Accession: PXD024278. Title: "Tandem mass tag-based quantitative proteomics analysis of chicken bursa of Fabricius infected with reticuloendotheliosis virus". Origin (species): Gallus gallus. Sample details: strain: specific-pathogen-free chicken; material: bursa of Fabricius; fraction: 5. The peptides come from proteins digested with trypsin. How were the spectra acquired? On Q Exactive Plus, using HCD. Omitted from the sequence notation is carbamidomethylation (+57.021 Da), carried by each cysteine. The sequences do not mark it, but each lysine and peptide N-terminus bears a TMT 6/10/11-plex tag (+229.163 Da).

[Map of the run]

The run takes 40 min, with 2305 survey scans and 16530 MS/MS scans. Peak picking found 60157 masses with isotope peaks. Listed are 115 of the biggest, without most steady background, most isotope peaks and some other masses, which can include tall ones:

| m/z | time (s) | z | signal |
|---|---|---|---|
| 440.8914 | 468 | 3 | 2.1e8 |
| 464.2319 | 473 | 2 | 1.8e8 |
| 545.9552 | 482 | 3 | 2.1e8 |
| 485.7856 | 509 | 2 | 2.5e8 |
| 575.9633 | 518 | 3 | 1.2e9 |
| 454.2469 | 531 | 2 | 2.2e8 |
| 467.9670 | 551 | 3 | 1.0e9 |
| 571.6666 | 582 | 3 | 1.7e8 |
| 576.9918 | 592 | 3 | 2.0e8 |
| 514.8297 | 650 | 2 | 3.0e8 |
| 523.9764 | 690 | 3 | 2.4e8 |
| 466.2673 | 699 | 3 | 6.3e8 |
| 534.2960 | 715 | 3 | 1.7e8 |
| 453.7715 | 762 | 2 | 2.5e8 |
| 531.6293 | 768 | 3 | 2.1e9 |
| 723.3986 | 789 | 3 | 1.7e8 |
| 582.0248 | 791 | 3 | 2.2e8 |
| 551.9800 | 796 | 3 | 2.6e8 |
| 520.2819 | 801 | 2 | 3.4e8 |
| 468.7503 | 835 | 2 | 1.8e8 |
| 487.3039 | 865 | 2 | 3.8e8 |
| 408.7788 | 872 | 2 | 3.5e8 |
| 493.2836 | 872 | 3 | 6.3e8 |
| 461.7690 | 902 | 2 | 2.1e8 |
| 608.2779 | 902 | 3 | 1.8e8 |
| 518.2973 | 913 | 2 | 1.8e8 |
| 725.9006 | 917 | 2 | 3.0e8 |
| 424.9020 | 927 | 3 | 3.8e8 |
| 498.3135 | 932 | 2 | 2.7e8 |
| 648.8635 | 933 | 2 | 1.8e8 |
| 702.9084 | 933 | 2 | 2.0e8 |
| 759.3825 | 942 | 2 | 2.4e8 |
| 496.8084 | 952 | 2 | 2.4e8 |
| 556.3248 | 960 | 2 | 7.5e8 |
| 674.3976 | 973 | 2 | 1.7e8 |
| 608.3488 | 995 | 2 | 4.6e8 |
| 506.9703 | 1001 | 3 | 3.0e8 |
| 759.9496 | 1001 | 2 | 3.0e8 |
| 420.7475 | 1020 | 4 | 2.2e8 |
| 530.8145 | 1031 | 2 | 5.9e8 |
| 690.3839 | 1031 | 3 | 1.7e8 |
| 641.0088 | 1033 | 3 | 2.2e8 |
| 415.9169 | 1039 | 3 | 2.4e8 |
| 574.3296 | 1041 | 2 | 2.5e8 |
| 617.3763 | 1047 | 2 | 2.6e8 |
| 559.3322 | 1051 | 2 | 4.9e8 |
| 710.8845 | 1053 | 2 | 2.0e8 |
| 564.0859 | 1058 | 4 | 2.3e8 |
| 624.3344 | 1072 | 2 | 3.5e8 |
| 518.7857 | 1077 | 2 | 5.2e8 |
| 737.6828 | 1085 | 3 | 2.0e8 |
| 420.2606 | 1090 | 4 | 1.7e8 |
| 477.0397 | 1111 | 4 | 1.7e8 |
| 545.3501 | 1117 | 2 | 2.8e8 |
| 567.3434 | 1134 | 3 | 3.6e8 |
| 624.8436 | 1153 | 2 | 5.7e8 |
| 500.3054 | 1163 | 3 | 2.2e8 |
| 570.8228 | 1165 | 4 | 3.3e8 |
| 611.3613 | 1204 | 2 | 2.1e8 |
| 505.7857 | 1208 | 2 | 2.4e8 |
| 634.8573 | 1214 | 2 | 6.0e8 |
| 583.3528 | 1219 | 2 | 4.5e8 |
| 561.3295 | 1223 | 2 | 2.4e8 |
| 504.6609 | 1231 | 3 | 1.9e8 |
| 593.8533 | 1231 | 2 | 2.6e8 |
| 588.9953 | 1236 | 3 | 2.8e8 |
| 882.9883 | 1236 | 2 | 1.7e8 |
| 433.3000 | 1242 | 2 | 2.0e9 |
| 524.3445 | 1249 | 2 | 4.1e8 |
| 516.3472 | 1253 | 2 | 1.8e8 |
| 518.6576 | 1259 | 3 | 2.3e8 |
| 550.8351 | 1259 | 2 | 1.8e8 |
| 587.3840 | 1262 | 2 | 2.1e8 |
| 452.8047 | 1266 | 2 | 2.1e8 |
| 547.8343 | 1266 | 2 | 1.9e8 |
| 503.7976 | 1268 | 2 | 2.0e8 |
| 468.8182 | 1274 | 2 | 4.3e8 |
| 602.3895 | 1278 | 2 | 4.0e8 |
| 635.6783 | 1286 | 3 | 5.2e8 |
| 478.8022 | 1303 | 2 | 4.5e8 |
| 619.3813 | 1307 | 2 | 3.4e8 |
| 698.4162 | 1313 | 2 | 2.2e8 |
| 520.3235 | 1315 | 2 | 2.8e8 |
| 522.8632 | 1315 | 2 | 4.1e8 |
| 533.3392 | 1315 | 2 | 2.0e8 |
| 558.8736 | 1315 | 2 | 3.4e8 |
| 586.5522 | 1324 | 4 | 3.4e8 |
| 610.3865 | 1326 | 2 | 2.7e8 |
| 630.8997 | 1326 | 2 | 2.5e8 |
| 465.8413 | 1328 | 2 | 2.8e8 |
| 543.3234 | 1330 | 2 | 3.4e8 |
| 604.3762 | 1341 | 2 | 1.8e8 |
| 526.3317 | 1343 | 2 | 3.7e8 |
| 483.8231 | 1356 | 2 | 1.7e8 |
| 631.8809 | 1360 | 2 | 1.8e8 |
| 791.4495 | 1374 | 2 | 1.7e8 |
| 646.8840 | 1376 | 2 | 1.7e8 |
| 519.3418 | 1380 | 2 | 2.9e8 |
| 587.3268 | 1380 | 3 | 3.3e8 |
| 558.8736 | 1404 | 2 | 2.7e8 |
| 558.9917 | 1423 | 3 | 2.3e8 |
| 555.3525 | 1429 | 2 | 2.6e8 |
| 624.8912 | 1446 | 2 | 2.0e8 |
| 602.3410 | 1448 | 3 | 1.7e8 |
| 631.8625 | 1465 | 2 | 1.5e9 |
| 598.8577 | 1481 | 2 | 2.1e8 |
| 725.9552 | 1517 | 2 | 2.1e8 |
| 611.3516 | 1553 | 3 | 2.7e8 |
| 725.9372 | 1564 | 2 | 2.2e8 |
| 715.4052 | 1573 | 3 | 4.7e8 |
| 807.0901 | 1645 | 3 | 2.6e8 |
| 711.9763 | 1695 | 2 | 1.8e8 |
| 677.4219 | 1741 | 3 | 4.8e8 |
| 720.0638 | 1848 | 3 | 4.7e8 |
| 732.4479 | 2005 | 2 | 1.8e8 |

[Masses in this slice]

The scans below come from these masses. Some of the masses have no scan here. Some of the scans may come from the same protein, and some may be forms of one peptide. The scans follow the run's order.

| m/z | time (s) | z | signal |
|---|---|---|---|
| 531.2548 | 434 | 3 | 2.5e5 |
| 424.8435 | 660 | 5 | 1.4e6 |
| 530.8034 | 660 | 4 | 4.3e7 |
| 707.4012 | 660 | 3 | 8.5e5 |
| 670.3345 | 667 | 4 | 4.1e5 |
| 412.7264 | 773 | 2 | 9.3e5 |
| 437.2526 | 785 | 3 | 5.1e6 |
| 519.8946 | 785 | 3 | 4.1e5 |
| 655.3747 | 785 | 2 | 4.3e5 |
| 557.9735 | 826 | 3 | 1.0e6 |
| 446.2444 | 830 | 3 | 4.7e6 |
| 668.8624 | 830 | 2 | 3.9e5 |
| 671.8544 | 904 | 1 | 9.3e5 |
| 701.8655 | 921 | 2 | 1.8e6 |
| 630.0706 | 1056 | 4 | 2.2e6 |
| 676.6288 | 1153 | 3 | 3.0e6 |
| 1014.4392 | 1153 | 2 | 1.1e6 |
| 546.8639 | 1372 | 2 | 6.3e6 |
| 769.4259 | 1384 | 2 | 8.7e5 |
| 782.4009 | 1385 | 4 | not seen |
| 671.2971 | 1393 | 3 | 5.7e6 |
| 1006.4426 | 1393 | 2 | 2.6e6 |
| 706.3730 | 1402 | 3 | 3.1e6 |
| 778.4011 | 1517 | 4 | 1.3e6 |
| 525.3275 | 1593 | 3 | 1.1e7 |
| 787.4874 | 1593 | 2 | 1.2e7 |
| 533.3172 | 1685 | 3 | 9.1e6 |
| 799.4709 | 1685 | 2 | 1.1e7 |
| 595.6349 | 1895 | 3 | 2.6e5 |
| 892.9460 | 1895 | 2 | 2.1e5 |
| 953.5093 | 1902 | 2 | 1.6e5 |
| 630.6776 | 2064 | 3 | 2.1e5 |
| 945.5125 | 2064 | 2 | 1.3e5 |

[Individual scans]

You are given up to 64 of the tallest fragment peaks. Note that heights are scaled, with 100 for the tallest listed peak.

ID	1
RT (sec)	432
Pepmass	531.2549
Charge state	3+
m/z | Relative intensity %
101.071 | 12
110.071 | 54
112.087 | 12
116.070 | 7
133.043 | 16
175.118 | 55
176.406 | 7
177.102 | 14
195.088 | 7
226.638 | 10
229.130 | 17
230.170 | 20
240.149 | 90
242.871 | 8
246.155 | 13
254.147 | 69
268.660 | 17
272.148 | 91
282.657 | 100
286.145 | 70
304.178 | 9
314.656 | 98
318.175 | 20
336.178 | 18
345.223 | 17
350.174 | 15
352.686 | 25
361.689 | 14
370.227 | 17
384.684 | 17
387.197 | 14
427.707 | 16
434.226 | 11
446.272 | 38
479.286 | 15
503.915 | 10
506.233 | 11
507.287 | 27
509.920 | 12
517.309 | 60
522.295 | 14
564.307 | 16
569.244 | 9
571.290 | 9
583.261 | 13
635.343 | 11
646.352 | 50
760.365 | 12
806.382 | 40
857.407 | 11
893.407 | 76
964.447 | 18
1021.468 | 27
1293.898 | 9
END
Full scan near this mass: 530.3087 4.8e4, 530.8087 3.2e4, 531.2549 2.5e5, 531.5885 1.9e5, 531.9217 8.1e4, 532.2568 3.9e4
Assigned peaks:
175.12 y1
246.16 y2
345.22 y3
446.27 y4
517.31 y5
646.35 y6
806.38 y7
893.41 y8
964.45 y9
1021.47 y10
434.23 b2
286.15 b3++
314.66 b4++
350.17 b5++
229.13 y2-NH3
370.23 b2-CH4SO
507.29 b3-CH4SO
564.31 b4-CH4SO
635.34 b5-CH4SO
384.68 b6-H2O++
509.92 parent-CH4SO+++
195.09 int. GH
110.07 imm. H
112.09 imm. R-NH3
133.04 imm. C(cam)
230.17 tag ion
Call: M(ox)GHGASCEATVAR, 99%
Source protein: Ankyrin repeat and sterile alpha motif domain containing 1A (ANKS1A, A0A8V1A543)

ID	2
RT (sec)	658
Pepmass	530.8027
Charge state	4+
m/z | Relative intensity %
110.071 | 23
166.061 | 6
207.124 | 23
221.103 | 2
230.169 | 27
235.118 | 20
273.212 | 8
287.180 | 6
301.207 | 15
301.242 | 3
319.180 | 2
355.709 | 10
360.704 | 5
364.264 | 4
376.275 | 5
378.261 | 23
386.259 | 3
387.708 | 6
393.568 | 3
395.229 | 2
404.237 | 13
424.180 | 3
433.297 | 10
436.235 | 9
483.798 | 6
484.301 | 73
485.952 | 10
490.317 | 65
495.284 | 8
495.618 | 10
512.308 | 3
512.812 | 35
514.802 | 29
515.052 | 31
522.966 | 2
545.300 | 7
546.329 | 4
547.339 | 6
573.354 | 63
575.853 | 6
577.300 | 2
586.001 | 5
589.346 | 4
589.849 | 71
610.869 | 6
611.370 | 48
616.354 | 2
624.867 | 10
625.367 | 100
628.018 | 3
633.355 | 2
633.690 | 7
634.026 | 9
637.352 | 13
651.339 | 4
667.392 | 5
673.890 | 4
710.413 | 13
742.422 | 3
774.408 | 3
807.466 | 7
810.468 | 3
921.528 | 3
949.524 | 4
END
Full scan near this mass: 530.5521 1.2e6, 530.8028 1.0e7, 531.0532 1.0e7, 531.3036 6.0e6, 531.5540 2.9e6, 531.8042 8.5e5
Assigned peaks:
376.28 y1
433.30 y2
490.32 y3
637.35 y4
319.18 y4++
774.41 y5
387.71 y5++
436.24 y6++
577.30 y10++
301.21 b1
378.26 b3++
484.30 b5++
512.81 b6++
589.85 b8++
625.37 b9++
673.89 b10++
742.42 b11++
495.28 b11+++
573.35 y4-CH4SO
287.18 y4-CH4SO++
710.41 y5-CH4SO
355.71 y5-CH4SO++
807.47 y6-CH4SO
404.24 y6-CH4SO++
545.30 y10-CH4SO++
273.21 a1
514.80 parent-CH4SO++++
207.12 int. PH-CO
235.12 int. PH
424.18 int. PDGPG
667.39 int. PKPD
110.07 imm. H
230.17 tag ion
495.62 b11+++ isotope
515.05 parent-CH4SO++++ isotope
Call: APKPDGPGAPHM(ox)GGK, 99%
Source protein: RNA-binding protein FUS (Q6J4Y8)

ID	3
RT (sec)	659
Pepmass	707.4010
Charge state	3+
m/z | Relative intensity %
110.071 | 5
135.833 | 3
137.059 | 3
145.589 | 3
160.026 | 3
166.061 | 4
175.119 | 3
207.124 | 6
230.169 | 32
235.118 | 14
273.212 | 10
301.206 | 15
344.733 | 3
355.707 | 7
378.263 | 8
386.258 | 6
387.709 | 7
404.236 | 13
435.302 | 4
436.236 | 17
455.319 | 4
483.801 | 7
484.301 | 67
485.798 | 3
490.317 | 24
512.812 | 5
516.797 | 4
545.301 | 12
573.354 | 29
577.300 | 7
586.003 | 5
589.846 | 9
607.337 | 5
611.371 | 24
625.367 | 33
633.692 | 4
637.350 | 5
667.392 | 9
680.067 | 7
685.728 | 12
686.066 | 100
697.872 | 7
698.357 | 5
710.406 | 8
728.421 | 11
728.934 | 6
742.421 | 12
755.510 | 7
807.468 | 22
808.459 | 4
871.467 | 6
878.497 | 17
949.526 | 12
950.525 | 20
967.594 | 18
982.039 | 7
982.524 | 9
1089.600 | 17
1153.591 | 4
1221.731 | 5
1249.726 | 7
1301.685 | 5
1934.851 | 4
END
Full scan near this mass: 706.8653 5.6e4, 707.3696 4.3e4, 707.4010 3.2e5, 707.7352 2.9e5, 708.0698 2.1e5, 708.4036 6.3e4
The same neutral mass as scan 2, at another charge and at about the same time. Shared peaks include that scan's b8++, b9++, b11++, y3, y4, y5++, y6++ and y10++.
Assigned peaks:
490.32 y3
637.35 y4
387.71 y5++
871.47 y6
436.24 y6++
1153.59 y10
577.30 y10++
301.21 b1
755.51 b3
378.26 b3++
967.59 b5
484.30 b5++
512.81 b6++
589.85 b8++
1249.73 b9
625.37 b9++
742.42 b11++
573.35 y4-CH4SO
355.71 y5-CH4SO++
807.47 y6-CH4SO
404.24 y6-CH4SO++
878.50 y7-CH4SO
1089.60 y10-CH4SO
545.30 y10-CH4SO++
273.21 a1
1221.73 a9
686.07 parent-CH4SO+++
667.39 int. PKPD
110.07 imm. H
230.17 tag ion
Call: APKPDGPGAPHM(ox)GGK, 99%
Source protein: RNA-binding protein FUS (Q6J4Y8)

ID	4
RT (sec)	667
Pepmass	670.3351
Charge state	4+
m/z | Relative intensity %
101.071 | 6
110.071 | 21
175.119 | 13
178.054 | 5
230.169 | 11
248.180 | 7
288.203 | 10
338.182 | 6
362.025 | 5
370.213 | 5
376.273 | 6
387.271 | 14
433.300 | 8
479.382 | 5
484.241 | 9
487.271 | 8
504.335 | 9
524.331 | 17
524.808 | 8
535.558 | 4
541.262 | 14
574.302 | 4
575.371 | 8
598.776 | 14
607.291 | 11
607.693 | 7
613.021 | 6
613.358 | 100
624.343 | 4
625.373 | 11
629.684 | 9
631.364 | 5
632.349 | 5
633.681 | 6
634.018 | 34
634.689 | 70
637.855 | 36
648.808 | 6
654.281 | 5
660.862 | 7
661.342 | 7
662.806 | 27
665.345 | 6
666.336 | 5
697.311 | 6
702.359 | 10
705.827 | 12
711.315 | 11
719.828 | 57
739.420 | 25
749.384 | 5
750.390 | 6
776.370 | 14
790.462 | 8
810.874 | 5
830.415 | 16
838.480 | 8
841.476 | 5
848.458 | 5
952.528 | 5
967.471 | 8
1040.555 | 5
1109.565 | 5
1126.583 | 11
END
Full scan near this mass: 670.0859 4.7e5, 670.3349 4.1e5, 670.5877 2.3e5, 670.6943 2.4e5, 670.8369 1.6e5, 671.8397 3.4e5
Assigned peaks:
175.12 y1
288.20 y2
387.27 y3
524.33 y4
625.37 y5
739.42 y6
370.21 y6++
838.48 y7
952.53 y8
1126.58 y10
487.27 b2
574.30 b3
702.36 b4
830.42 b5
967.47 b6
484.24 b6++
541.26 b7++
598.78 b8++
662.81 b9++
719.83 b10++
776.37 b11++
1109.57 y10-NH3
711.32 b10-NH3++
810.87 b12-H2O++
338.18 int. THV
101.07 imm. Q
110.07 imm. H
230.17 tag ion
Call: QESQQHNDQNISSNVNTHVIR picked at isotope +1, 98%
Source protein: Chromodomain-helicase-DNA-binding protein 1 (CHD1, B6ZLK2)

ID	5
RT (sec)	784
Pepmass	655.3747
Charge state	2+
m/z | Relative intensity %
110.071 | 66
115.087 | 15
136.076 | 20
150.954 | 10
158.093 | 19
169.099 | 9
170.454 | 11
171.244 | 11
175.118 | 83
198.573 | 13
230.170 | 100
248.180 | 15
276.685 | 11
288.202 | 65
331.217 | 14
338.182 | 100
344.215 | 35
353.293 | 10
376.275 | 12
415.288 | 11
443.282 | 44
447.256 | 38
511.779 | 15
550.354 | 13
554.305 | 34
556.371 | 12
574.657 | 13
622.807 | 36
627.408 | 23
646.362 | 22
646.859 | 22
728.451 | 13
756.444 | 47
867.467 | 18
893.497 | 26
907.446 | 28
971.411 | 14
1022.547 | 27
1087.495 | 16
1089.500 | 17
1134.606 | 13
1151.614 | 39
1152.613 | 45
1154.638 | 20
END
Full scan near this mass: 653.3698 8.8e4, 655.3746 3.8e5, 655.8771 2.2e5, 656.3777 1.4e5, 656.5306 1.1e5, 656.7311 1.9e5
Assigned peaks:
175.12 y1
288.20 y2
554.31 y4
867.47 y7
344.22 b1
443.28 b2
556.37 b3
627.41 b4
756.44 b5
893.50 b6
447.26 b6++
1022.55 b7
511.78 b7++
158.09 y1-NH3
415.29 a2
728.45 a5
646.36 parent-H2O++
646.86 parent-NH3++
110.07 imm. H
230.17 tag ion
Call: NVIAEHEIR, 99%
Source protein: Ankyrin repeat and sterile alpha motif domain containing 1A (ANKS1A, A0A8V1A543)

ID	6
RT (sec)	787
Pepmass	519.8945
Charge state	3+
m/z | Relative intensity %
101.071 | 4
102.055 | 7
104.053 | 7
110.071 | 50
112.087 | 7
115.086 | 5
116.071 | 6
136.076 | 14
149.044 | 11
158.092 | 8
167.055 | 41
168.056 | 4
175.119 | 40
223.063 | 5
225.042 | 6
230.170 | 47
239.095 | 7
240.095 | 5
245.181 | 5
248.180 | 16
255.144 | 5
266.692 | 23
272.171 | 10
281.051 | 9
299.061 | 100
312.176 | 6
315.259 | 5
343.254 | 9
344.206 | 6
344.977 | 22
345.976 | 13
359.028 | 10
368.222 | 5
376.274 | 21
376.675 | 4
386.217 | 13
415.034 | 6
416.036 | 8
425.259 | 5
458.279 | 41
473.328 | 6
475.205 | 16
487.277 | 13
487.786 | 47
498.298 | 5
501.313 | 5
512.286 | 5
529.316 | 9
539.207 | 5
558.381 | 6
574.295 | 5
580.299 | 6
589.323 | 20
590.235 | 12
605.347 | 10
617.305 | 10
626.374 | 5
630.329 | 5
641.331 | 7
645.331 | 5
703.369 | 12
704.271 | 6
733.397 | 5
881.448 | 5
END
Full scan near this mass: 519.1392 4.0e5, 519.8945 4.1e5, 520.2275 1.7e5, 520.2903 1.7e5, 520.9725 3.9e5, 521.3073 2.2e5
Assigned peaks:
175.12 y1
539.21 y4
343.25 b1
458.28 b2
589.32 b3
703.37 b4
158.09 y1-NH3
475.21 y4-CH4SO
590.24 y5-CH4SO
315.26 a1
104.05 imm. M
112.09 imm. R-NH3
230.17 tag ion
Call: IDMNSNN(deam)GCM(ox)R, 80% / IDMNSN(deam)NGCM(ox)R, 10%
Source protein: Bifunctional glutamate/proline--tRNA ligase (EPRS, A0A3Q2TSP8)

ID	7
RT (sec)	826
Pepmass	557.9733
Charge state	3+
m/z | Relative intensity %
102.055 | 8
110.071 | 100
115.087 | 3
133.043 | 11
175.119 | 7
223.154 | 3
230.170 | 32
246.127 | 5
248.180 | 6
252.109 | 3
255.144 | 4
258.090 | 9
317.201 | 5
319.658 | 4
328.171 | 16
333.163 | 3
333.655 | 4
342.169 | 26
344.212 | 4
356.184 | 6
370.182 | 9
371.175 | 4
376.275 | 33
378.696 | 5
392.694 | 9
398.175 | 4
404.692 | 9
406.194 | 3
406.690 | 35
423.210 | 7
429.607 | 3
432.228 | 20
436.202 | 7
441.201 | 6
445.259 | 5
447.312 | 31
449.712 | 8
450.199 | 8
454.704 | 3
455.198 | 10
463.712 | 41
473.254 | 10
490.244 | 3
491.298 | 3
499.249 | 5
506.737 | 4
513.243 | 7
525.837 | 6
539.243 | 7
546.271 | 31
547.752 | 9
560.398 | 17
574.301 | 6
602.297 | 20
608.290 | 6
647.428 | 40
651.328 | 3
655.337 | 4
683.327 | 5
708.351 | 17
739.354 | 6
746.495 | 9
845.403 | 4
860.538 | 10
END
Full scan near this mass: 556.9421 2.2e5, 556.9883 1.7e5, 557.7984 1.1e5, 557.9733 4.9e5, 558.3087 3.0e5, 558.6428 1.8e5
Assigned peaks:
376.28 y1
447.31 y2
560.40 y3
647.43 y4
746.50 y5
860.54 y6
317.20 b1
432.23 b2
546.27 b3
683.33 b4
342.17 b4++
406.69 b5++
463.71 b6++
513.24 b7++
333.16 b4-H2O++
333.66 b4-NH3++
398.18 b5-NH3++
454.70 b6-H2O++
455.20 b6-NH3++
547.75 b8-H2O++
655.34 a4
252.11 int. NH
102.06 imm. E
110.07 imm. H
230.17 tag ion
Call: SN(deam)NHENVSLAK, 95%
Source protein: YTH domain-containing family protein (YTHDC1, A0A8V0XR11)

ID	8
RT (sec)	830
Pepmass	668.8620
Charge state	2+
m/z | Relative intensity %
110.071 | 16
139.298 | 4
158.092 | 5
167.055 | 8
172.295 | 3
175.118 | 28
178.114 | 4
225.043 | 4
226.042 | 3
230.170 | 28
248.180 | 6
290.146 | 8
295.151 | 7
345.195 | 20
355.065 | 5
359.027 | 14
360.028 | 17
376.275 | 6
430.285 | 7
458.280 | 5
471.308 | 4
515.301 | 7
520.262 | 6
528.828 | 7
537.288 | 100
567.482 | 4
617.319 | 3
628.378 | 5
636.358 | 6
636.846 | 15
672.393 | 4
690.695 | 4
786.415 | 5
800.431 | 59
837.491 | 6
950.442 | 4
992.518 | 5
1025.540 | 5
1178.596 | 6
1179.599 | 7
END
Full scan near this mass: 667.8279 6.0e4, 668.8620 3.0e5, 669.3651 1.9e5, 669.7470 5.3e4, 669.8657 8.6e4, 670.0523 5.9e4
Assigned peaks:
175.12 y1
537.29 y4
992.52 y9
345.20 b1
458.28 b2
515.30 b3
628.38 b4
800.43 b6
1025.54 b8
158.09 y1-NH3
295.15 y2-NH3
520.26 y4-NH3
430.29 a2
110.07 imm. H
230.17 tag ion
Call: DIGIGDPQHR, 99%
Source protein: Ankyrin repeat and sterile alpha motif domain containing 1A (ANKS1A, A0A8V1A543)

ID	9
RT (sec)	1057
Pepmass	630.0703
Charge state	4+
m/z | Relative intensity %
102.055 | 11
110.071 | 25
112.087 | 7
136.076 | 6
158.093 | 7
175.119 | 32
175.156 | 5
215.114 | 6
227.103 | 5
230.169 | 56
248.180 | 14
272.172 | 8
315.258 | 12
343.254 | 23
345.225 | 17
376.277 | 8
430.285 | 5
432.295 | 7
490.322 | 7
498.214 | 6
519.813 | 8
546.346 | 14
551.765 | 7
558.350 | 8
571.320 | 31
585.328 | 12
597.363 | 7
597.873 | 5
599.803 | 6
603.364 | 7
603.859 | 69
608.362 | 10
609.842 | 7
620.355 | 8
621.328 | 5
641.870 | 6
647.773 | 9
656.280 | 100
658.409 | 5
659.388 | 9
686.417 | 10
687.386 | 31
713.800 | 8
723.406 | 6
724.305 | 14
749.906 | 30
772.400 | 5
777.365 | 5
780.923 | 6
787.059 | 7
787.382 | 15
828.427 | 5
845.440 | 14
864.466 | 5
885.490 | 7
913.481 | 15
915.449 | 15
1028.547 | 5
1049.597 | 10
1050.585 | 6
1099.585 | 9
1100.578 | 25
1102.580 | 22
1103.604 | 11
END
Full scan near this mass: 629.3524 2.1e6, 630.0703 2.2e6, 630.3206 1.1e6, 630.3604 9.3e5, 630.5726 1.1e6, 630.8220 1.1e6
Assigned peaks:
175.12 y1
498.21 y3
724.31 y5
656.28 y10++
713.80 y11++
343.25 b1
432.30 b3++
546.35 b5++
603.86 b6++
158.09 y1-NH3
647.77 y10-NH3++
687.39 b8-NH3++
315.26 a1
102.06 imm. E
112.09 imm. R-NH3
136.08 imm. Y
230.17 tag ion
Call: IYKLDDPSCSRPECYR, 90%
Source protein: Eukaryotic translation initiation factor 2 subunit 3 (EIF2S3, Q5ZMS3)
Looks chimeric with: LSGAEPELGR (2+), giving y3 345.23, b2 430.29, y5 571.32, b7 913.48, y9 915.45

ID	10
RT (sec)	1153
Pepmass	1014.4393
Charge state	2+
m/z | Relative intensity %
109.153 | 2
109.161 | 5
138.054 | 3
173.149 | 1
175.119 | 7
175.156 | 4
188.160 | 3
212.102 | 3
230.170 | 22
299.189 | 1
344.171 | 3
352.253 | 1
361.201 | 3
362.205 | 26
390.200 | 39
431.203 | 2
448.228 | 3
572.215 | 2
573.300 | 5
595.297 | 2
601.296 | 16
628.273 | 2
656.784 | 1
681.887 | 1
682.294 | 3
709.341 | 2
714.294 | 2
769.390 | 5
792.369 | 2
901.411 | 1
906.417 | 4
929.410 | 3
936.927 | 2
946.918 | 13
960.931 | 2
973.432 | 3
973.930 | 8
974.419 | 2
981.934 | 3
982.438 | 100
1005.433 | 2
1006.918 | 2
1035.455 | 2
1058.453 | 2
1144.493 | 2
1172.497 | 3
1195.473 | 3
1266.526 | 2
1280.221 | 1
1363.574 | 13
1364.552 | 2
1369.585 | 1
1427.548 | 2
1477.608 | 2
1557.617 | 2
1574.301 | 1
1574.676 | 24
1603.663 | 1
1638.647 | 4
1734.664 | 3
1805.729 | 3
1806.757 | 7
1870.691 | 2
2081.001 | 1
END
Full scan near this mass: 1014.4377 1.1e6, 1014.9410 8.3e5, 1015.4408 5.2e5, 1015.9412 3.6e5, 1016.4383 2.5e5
Assigned peaks:
175.12 y1
361.20 y2
448.23 y3
595.30 y4
709.34 y5
714.29 y11++
390.20 b1
601.30 b3
769.39 b5
929.41 b6
1058.45 b7
1172.50 b8
344.17 y2-NH3
431.20 y3-NH3
906.42 y7-CH4SO
1266.53 y10-CH4SO
1363.57 y11-CH4SO
682.29 y11-CH4SO++
1574.68 y13-CH4SO
1369.59 b10-CH4SO
362.21 a1
573.30 a3
982.44 parent-CH4SO++
1005.43 parent-H2O++
572.22 int. PACEN
230.17 tag ion
Call: CPNPACENM(ox)NFSWR, 99%
Source protein: RNA-binding protein FUS (Q6J4Y8)

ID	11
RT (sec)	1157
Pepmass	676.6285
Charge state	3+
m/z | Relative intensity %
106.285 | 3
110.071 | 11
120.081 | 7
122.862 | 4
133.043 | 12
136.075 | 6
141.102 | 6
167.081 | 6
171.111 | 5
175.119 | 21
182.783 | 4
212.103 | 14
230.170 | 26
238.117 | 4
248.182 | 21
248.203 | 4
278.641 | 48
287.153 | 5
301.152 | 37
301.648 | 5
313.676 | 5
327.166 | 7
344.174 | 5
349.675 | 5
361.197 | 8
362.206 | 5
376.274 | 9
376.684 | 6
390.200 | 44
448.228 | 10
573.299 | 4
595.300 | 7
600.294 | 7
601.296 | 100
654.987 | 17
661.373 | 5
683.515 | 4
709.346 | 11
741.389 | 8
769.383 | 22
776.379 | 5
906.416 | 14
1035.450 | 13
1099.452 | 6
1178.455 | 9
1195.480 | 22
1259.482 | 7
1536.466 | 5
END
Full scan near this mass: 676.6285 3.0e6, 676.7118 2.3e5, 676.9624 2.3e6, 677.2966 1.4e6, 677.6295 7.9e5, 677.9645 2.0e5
Same neutral mass as scan 10, at another charge and at about the same time. Shared peaks include scan 10's b1, b3, b5, y1, y2, y3, y4 and y5.
Assigned peaks:
175.12 y1
361.20 y2
448.23 y3
595.30 y4
709.35 y5
1099.45 y8
1259.48 y9
390.20 b1
601.30 b3
769.38 b5
344.17 y2-NH3
906.42 y7-CH4SO
362.21 a1
573.30 a3
741.39 a5
212.10 int. PN
120.08 imm. F
133.04 imm. C(cam)
230.17 tag ion
Call: CPNPACENM(ox)NFSWR, 99%
Source protein: RNA-binding protein FUS (Q6J4Y8)

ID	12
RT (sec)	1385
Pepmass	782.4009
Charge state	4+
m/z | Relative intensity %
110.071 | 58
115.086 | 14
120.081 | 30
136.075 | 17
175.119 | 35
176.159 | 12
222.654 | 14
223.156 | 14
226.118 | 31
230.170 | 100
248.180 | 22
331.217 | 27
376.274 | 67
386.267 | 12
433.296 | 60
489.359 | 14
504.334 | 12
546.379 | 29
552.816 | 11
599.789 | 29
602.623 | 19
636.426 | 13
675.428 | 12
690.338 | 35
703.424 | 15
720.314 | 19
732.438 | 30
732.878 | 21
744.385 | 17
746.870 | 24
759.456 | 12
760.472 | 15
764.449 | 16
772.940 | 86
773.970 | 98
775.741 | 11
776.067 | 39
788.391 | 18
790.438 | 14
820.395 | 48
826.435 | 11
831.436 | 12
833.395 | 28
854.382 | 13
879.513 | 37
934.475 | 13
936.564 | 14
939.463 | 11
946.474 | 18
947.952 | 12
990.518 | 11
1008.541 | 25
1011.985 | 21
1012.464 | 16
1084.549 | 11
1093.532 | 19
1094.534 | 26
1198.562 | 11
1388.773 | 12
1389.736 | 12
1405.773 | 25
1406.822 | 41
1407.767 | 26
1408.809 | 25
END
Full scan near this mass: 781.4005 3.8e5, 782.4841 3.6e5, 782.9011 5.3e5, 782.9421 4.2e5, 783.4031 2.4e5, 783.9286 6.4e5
Assigned peaks:
376.27 y1
433.30 y2
546.38 y3
675.43 y4
732.44 y5
879.51 y6
552.82 y8++
934.48 b6
690.34 b11++
746.87 b12++
820.40 b13++
947.95 b16++
1011.99 b17++
110.07 imm. H
120.08 imm. F
230.17 tag ion
Call: SNQLFN(deam)GHGGHLM(ox)PSAQPQFGELGK, 75% / SN(deam)QLFNGHGGHLM(ox)PSAQPQFGELGK, 10%
The doubt is over which residue is modified.
Source protein: Eukaryotic translation initiation factor 4 gamma 2 (NAT1, Q5KTT9)

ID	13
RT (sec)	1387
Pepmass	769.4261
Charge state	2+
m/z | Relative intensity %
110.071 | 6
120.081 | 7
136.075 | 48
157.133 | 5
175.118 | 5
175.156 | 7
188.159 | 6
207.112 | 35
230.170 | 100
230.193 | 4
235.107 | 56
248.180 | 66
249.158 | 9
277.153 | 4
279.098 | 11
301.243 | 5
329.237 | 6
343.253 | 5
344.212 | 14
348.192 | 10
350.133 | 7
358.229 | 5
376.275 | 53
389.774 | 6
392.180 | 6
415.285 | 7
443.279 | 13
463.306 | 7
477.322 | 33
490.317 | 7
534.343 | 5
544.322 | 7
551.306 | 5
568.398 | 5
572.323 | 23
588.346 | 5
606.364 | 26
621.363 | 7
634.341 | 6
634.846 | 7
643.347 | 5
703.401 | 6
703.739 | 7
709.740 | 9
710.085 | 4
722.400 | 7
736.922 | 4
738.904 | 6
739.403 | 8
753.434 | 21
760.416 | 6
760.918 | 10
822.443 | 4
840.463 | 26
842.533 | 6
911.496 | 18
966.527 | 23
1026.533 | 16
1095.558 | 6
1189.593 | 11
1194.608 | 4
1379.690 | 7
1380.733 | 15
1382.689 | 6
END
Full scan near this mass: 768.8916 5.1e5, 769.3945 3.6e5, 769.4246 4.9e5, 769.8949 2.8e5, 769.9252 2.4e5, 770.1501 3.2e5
Assigned peaks:
376.28 y1
490.32 y2
621.36 y3
722.40 y4
966.53 y6
1095.56 y7
344.21 b1
443.28 b2
572.32 b3
415.29 a2
544.32 a3
760.42 parent-H2O++
760.92 parent-NH3++
120.08 imm. F
230.17 tag ion
Call: NVEPFTMNK, 99%
Source protein: BEN domain containing 7 (BEND7, E1C1C9)

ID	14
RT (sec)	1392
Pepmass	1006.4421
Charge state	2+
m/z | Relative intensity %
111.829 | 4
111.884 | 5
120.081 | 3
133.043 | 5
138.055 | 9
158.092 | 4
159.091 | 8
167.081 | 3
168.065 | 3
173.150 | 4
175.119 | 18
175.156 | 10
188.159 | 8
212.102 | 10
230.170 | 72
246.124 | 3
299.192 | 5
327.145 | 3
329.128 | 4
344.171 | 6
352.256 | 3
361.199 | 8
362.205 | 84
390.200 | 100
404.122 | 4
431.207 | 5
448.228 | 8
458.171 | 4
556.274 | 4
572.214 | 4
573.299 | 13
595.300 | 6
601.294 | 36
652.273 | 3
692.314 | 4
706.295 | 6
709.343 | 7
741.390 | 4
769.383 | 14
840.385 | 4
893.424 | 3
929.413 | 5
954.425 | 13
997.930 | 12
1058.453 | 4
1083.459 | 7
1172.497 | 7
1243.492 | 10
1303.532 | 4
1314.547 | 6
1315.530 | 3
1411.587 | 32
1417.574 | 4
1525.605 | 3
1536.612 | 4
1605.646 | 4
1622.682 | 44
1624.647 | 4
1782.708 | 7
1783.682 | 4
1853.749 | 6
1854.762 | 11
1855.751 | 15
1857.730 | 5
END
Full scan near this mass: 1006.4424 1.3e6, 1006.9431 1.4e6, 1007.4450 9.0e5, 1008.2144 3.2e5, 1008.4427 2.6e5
Compared with scan 11, the neutral mass is about 15.99 Da lighter. Recurring here: scan 11's b1, b3, b5, y1, y2, y3, y4 and y5. Shifted by that mass: scan 11's y8 to 1083.46, y9 to 1243.49.
Assigned peaks:
175.12 y1
361.20 y2
448.23 y3
595.30 y4
709.34 y5
840.39 y6
954.43 y7
1083.46 y8
1243.49 y9
1314.55 y10
1411.59 y11
706.30 y11++
1525.61 y12
1622.68 y13
390.20 b1
601.29 b3
769.38 b5
929.41 b6
1058.45 b7
1172.50 b8
1303.53 b9
1417.57 b10
158.09 y1-NH3
344.17 y2-NH3
431.21 y3-NH3
692.31 y5-NH3
1605.65 y13-NH3
362.21 a1
573.30 a3
741.39 a5
997.93 parent-NH3++
212.10 int. PN
329.13 int. PAC
404.12 int. CEN
458.17 int. PACE
572.21 int. PACEN
120.08 imm. F
133.04 imm. C(cam)
159.09 imm. W
230.17 tag ion
Call: CPNPACENMNFSWR, 99%
Source protein: RNA-binding protein FUS (Q6J4Y8)

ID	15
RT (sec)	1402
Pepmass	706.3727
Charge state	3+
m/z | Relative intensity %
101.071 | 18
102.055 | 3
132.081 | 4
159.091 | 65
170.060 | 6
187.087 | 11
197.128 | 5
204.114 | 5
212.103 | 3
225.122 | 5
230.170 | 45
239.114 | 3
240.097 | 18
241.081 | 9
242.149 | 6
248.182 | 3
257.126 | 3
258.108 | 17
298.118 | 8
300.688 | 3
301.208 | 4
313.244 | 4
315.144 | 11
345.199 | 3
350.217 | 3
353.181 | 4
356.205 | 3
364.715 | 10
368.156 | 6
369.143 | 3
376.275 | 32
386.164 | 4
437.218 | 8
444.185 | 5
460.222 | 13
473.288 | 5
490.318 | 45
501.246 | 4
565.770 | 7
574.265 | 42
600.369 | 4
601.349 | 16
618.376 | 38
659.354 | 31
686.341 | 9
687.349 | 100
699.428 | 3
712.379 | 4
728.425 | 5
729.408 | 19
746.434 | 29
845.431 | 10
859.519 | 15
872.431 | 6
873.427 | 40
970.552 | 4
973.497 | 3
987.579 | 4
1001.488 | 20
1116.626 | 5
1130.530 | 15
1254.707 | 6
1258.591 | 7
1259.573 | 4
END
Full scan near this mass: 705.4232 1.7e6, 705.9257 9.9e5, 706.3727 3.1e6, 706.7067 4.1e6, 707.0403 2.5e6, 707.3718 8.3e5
Assigned peaks:
376.28 y1
490.32 y2
618.38 y3
746.43 y4
859.52 y5
987.58 y6
1116.63 y7
345.20 b1
460.22 b2
574.27 b3
687.35 b4
873.43 b5
1001.49 b6
1130.53 b7
1258.59 b8
473.29 y2-NH3
600.37 y3-H2O
601.35 y3-NH3
728.43 y4-H2O
729.41 y4-NH3
970.55 y6-NH3
659.35 a4
845.43 a5
973.50 a6
240.10 int. QE-H2O
242.15 int. QL
257.13 int. QQ
258.11 int. QE
315.14 int. WQ
368.16 int. QEQ-H2O
386.16 int. QEQ
444.19 int. WQE
101.07 imm. Q
102.06 imm. E
159.09 imm. W
230.17 tag ion
Call: DN(deam)NIWQEQLQQNK, 95%
Source protein: Bifunctional glutamate/proline--tRNA ligase (EPRS, A0A3Q2TSP8)

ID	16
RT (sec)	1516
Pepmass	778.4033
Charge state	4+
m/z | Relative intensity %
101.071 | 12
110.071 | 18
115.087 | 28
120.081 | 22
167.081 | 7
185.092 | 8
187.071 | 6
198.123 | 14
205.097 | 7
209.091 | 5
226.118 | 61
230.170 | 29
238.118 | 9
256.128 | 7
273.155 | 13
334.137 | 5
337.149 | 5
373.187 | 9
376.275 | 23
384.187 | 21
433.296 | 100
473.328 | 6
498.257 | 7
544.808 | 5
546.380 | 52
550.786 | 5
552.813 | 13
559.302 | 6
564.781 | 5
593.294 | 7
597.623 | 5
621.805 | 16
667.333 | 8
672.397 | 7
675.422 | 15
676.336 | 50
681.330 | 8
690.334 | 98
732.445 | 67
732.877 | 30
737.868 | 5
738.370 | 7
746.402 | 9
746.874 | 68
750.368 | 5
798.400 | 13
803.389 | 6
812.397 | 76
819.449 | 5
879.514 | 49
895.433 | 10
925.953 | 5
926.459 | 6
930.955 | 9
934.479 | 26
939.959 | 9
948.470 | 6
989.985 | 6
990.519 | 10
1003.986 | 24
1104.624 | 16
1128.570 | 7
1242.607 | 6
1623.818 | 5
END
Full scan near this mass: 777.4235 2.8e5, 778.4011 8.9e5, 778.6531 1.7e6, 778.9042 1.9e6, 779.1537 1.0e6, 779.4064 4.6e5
Assigned peaks:
376.28 y1
433.30 y2
546.38 y3
675.42 y4
732.45 y5
879.51 y6
1104.62 y8
552.81 y8++
559.30 b3
819.45 b5
934.48 b6
1128.57 b8
564.78 b8++
593.29 b9++
1242.61 b10
621.81 b10++
690.33 b11++
746.87 b12++
498.26 b12+++
812.40 b13++
939.96 b16++
1003.99 b17++
681.33 b11-H2O++
737.87 b12-H2O++
738.37 b12-NH3++
803.39 b13-H2O++
895.43 b15-H2O++
930.96 b16-H2O++
167.08 int. PS-H2O
185.09 int. PS
187.07 int. GE
198.12 int. QP-CO
205.10 int. FG
226.12 int. QP
238.12 int. PSA-H2O
256.13 int. PSA
334.14 int. FGE
373.19 int. PQF
384.19 int. PSAQ
101.07 imm. Q
110.07 imm. H
120.08 imm. F
230.17 tag ion
Call: SNQLFN(deam)GHGGHLMPSAQPQFGELGK, 98%
Source protein: Eukaryotic translation initiation factor 4 gamma 2 (NAT1, Q5KTT9)

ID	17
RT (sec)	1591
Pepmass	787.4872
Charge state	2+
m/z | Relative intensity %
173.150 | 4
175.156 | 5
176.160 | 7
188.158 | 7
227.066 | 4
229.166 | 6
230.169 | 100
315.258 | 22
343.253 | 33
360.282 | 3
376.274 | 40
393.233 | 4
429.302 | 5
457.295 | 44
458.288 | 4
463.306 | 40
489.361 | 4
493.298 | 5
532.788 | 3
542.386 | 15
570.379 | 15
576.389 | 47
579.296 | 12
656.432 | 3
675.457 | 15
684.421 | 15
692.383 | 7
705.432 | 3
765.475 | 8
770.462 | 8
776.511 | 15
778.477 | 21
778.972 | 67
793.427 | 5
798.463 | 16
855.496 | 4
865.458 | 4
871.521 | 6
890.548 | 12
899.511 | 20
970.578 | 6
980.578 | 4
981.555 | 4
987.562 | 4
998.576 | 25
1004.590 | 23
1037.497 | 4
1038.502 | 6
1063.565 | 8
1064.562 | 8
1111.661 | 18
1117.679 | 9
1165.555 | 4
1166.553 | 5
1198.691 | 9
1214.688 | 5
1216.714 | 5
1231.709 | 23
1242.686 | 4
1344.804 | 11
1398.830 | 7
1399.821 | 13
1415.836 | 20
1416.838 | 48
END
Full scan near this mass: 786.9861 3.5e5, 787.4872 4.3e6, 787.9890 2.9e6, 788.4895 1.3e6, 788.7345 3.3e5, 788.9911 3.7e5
Assigned peaks:
376.27 y1
463.31 y2
576.39 y3
675.46 y4
776.51 y5
890.55 y6
1004.59 y7
1117.68 y8
1231.71 y9
343.25 b1
457.30 b2
570.38 b3
684.42 b4
798.46 b5
899.51 b6
998.58 b7
1111.66 b8
1198.69 b9
987.56 y7-NH3
1214.69 y9-NH3
980.58 b7-H2O
981.56 b7-NH3
315.26 a1
429.30 a2
542.39 a3
871.52 a6
970.58 a7
778.48 parent-H2O++
778.97 parent-NH3++
230.17 tag ion
Call: LNLNNTVLSK, 99%
Source protein: Bifunctional glutamate/proline--tRNA ligase (EPRS, A0A3Q2TSP8)

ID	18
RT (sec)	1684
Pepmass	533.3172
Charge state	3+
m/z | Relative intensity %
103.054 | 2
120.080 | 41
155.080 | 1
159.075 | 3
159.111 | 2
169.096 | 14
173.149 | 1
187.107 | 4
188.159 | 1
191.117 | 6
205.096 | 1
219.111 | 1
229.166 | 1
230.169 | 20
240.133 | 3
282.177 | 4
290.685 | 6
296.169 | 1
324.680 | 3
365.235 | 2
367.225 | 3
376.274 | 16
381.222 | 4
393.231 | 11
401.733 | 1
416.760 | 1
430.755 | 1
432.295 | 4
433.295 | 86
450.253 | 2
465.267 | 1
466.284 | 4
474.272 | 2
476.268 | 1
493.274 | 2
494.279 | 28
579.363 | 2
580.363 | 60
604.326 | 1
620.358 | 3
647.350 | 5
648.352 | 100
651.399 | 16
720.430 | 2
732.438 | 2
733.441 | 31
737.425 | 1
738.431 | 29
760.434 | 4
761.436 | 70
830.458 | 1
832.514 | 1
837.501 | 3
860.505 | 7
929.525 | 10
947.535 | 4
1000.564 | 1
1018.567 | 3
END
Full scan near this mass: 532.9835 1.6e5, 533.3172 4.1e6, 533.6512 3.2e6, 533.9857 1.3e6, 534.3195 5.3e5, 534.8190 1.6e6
Assigned peaks:
376.27 y1
433.30 y2
580.36 y3
290.69 y3++
651.40 y4
738.43 y5
837.50 y6
393.23 b1
494.28 b2
648.35 b4
761.44 b5
860.51 b6
947.54 b7
1018.57 b8
476.27 b2-H2O
929.53 b7-H2O
1000.56 b8-H2O
365.24 a1
466.28 a2
620.36 a4
733.44 a5
832.51 a6
155.08 int. PG
159.08 int. SA
159.11 int. VS-CO
169.10 int. VS-H2O
187.11 int. VS
191.12 int. AF-CO
205.10 int. FG
219.11 int. AF
120.08 imm. F
230.17 tag ion
Call: YTPGIVSAFGK, 99%
Source protein: ATP synthase peripheral stalk subunit OSCP, mitochondrial (ATP5O, A0A8V0Y9X9)

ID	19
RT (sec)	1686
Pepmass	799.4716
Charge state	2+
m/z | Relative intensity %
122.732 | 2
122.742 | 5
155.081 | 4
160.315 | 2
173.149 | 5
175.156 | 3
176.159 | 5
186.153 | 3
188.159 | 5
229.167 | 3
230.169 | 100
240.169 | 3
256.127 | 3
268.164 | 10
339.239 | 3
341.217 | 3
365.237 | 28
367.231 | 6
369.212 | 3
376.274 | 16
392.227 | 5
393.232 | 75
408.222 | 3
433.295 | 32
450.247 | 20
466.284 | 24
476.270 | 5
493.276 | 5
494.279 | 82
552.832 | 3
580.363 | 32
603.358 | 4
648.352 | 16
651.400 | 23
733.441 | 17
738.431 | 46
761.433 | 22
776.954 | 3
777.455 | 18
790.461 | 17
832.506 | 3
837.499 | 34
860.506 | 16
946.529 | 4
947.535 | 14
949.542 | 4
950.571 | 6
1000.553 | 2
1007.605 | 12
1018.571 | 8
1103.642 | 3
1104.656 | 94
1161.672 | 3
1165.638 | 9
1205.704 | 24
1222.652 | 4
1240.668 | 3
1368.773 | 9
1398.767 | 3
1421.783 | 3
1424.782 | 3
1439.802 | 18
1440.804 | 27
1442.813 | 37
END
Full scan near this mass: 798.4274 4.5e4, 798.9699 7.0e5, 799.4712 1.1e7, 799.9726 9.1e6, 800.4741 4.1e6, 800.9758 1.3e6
Same neutral mass as scan 18, at another charge and at about the same time. The peaks in common include that scan's b7, b8, y1, y2, y3, y4, y5 and y6.
Assigned peaks:
376.27 y1
433.30 y2
580.36 y3
651.40 y4
738.43 y5
837.50 y6
1007.61 y8
1104.66 y9
552.83 y9++
1205.70 y10
603.36 y10++
393.23 b1
494.28 b2
648.35 b4
761.43 b5
860.51 b6
947.54 b7
1018.57 b8
1165.64 b9
1222.65 b10
476.27 b2-H2O
1000.55 b8-H2O
365.24 a1
466.28 a2
733.44 a5
832.51 a6
790.46 parent-H2O++
155.08 int. PG
256.13 int. TPG
268.16 int. PGI
367.23 int. PGIV
369.21 int. TPGI
230.17 tag ion
Call: YTPGIVSAFGK, 99%
Source protein: ATP synthase peripheral stalk subunit OSCP, mitochondrial (ATP5O, A0A8V0Y9X9)

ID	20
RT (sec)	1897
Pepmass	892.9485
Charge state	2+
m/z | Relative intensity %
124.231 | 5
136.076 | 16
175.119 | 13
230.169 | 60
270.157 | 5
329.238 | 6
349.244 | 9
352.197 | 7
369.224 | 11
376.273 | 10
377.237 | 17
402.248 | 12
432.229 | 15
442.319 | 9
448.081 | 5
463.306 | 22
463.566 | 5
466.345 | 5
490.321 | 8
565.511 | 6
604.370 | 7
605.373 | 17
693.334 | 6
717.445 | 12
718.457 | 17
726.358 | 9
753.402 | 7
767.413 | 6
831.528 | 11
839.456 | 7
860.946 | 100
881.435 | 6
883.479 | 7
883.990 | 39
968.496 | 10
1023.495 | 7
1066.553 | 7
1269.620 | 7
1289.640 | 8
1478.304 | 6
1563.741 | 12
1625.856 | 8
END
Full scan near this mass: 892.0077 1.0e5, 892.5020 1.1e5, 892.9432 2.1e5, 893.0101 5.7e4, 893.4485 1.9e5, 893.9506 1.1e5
Assigned peaks:
175.12 y1
369.22 y3
432.23 b2
726.36 b4
839.46 b5
968.50 b6
1269.62 b9
352.20 y3-NH3
753.40 y7-CH4SO
860.95 parent-CH4SO++
230.17 tag ion
Call: SDFFLEGPFM(ox)PPR, 90%
Source protein: Eukaryotic translation initiation factor 4 gamma 2 (NAT1, Q5KTT9)

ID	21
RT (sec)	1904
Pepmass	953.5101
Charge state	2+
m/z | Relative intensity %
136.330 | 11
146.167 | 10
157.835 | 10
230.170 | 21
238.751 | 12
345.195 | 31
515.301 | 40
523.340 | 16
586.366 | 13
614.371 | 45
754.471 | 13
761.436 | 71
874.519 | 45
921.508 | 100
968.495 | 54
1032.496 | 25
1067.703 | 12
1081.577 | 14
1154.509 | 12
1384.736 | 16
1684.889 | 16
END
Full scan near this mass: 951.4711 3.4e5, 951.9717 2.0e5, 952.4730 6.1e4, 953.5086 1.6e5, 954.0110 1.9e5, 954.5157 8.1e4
Assigned peaks:
1032.50 y9
345.20 b1
515.30 b3
614.37 b4
761.44 b5
874.52 b6
968.50 y9-CH4SO
1081.58 y10-CH4SO
1384.74 y13-CH4SO
921.51 parent-CH4SO++
230.17 tag ion
Call: DLGVFIPAPMSQVM(ox)R, 50% / DLGVFIPAPM(ox)SQVMR, 40%
The doubt is over which residue is modified.
Source protein: Eukaryotic translation initiation factor 4 gamma 2 (NAT1, Q5KTT9)

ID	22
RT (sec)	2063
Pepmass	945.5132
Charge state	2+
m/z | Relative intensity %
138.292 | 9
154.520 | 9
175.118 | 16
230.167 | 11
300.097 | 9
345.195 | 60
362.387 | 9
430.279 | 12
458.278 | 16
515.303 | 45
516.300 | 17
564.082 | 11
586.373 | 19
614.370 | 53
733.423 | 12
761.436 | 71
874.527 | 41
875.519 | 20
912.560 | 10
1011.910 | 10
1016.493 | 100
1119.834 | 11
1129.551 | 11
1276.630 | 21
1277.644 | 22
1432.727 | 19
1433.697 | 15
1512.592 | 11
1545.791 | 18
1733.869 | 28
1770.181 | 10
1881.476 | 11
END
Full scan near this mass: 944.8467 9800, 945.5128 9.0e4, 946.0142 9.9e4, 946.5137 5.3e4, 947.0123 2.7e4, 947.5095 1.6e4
Assigned peaks:
175.12 y1
1016.49 y9
1276.63 y11
1432.73 y13
1545.79 y14
345.20 b1
458.28 b2
515.30 b3
614.37 b4
761.44 b5
874.53 b6
430.28 a2
586.37 a4
230.17 tag ion
1277.64 y11 isotope
Call: DLGVFIPAPMSQVMR, 99%
Source protein: Eukaryotic translation initiation factor 4 gamma 2 (NAT1, Q5KTT9)

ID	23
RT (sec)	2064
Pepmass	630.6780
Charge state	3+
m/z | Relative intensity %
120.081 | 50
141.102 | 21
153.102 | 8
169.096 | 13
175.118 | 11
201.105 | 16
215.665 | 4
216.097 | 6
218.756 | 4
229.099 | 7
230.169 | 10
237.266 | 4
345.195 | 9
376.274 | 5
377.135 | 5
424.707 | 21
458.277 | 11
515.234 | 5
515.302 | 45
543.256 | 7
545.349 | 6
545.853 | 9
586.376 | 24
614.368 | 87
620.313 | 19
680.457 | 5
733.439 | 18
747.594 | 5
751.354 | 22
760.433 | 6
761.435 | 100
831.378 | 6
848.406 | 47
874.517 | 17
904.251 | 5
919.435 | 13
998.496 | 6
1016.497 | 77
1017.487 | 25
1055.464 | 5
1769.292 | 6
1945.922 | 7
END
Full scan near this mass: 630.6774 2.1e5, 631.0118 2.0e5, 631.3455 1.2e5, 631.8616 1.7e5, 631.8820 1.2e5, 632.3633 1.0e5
Same neutral mass as scan 22, in a different charge state and at about the same time. Recurring here: that scan's b1, b2, b3, b4, b5, b6, y1 and y9.
Assigned peaks:
175.12 y1
620.31 y5
751.35 y6
848.41 y7
424.71 y7++
1016.50 y9
345.20 b1
458.28 b2
515.30 b3
614.37 b4
761.44 b5
874.52 b6
831.38 y7-NH3
586.38 a4
733.44 a5
141.10 int. PA-CO
169.10 int. PA
201.11 int. PM-CO
216.10 int. SQ
229.10 int. PM
543.26 int. PMSQV
120.08 imm. F
230.17 tag ion
Call: DLGVFIPAPMSQVMR, 99%
Source protein: Eukaryotic translation initiation factor 4 gamma 2 (NAT1, Q5KTT9)

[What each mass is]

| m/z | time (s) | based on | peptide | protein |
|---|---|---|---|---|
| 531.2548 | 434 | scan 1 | M(ox)GHGASCEATVAR | ANKS1A |
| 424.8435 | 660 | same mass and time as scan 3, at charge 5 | APKPDGPGAPHM(ox)GGK | RNA-binding protein FUS (Q6J4Y8) |
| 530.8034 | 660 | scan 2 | APKPDGPGAPHM(ox)GGK | RNA-binding protein FUS (Q6J4Y8) |
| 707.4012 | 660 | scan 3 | APKPDGPGAPHM(ox)GGK | RNA-binding protein FUS (Q6J4Y8) |
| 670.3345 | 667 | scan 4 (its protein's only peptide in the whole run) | QESQQHNDQNISSNVNTHVIR picked at isotope +1 | CHD1 (rests on one peptide) |
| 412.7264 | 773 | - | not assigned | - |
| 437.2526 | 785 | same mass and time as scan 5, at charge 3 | NVIAEHEIR | ANKS1A |
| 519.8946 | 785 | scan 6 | IDMNSNN(deam)GCM(ox)R (uncertain) | EPRS |
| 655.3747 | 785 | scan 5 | NVIAEHEIR | ANKS1A |
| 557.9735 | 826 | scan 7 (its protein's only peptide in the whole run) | SN(deam)NHENVSLAK | YTHDC1 (rests on one peptide) |
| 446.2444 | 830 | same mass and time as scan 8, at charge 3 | DIGIGDPQHR | ANKS1A |
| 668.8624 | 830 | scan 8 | DIGIGDPQHR | ANKS1A |
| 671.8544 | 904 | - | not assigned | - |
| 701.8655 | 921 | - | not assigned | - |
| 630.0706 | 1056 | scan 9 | IYKLDDPSCSRPECYR | EIF2S3 |
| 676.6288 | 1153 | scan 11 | CPNPACENM(ox)NFSWR | RNA-binding protein FUS (Q6J4Y8) |
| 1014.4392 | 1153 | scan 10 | CPNPACENM(ox)NFSWR | RNA-binding protein FUS (Q6J4Y8) |
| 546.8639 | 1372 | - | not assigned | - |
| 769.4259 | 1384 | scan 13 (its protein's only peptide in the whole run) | NVEPFTMNK | BEND7 (rests on one peptide) |
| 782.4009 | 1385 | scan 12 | SNQLFN(deam)GHGGHLM(ox)PSAQPQFGELGK (site uncertain) | NAT1 |
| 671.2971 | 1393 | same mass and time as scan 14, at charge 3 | CPNPACENMNFSWR | RNA-binding protein FUS (Q6J4Y8) |
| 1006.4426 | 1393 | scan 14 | CPNPACENMNFSWR | RNA-binding protein FUS (Q6J4Y8) |
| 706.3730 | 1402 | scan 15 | DN(deam)NIWQEQLQQNK | EPRS |
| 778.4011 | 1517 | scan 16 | SNQLFN(deam)GHGGHLMPSAQPQFGELGK | NAT1 |
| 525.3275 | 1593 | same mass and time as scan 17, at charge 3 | LNLNNTVLSK | EPRS |
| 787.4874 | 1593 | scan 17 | LNLNNTVLSK | EPRS |
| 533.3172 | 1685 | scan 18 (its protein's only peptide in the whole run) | YTPGIVSAFGK | ATP5O (rests on one peptide) |
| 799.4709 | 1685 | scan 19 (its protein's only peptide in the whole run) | YTPGIVSAFGK | ATP5O (rests on one peptide) |
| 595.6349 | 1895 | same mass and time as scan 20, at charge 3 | SDFFLEGPFM(ox)PPR | NAT1 |
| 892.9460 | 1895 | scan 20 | SDFFLEGPFM(ox)PPR | NAT1 |
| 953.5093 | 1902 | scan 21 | DLGVFIPAPMSQVM(ox)R (site uncertain) | NAT1 |
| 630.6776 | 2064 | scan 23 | DLGVFIPAPMSQVMR | NAT1 |
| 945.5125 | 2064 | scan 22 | DLGVFIPAPMSQVMR | NAT1 |

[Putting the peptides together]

- Scans 1, 5 and 8: 3 peptides of Ankyrin repeat and sterile alpha motif domain containing 1A (ANKS1A, A0A8V1A543). These scans cover residues 431-443, 740-749 and 999-1007 of its 1167 residues.
- Scans 2, 3, 10, 11 and 14: 2 peptides of RNA-binding protein FUS (Q6J4Y8). These scans cover residues 394-407 and 415-429 of its 504 residues.
- Scans 6, 15 and 17: 3 peptides of Bifunctional glutamate/proline--tRNA ligase (EPRS, A0A3Q2TSP8). These scans cover residues 130-142, 342-352 and 426-435 of its 1689 residues.
- Scans 12, 16, 20, 21, 22 and 23: 3 peptides of Eukaryotic translation initiation factor 4 gamma 2 (NAT1, Q5KTT9). These scans cover residues 328-355 and 398-422 of its 864 residues.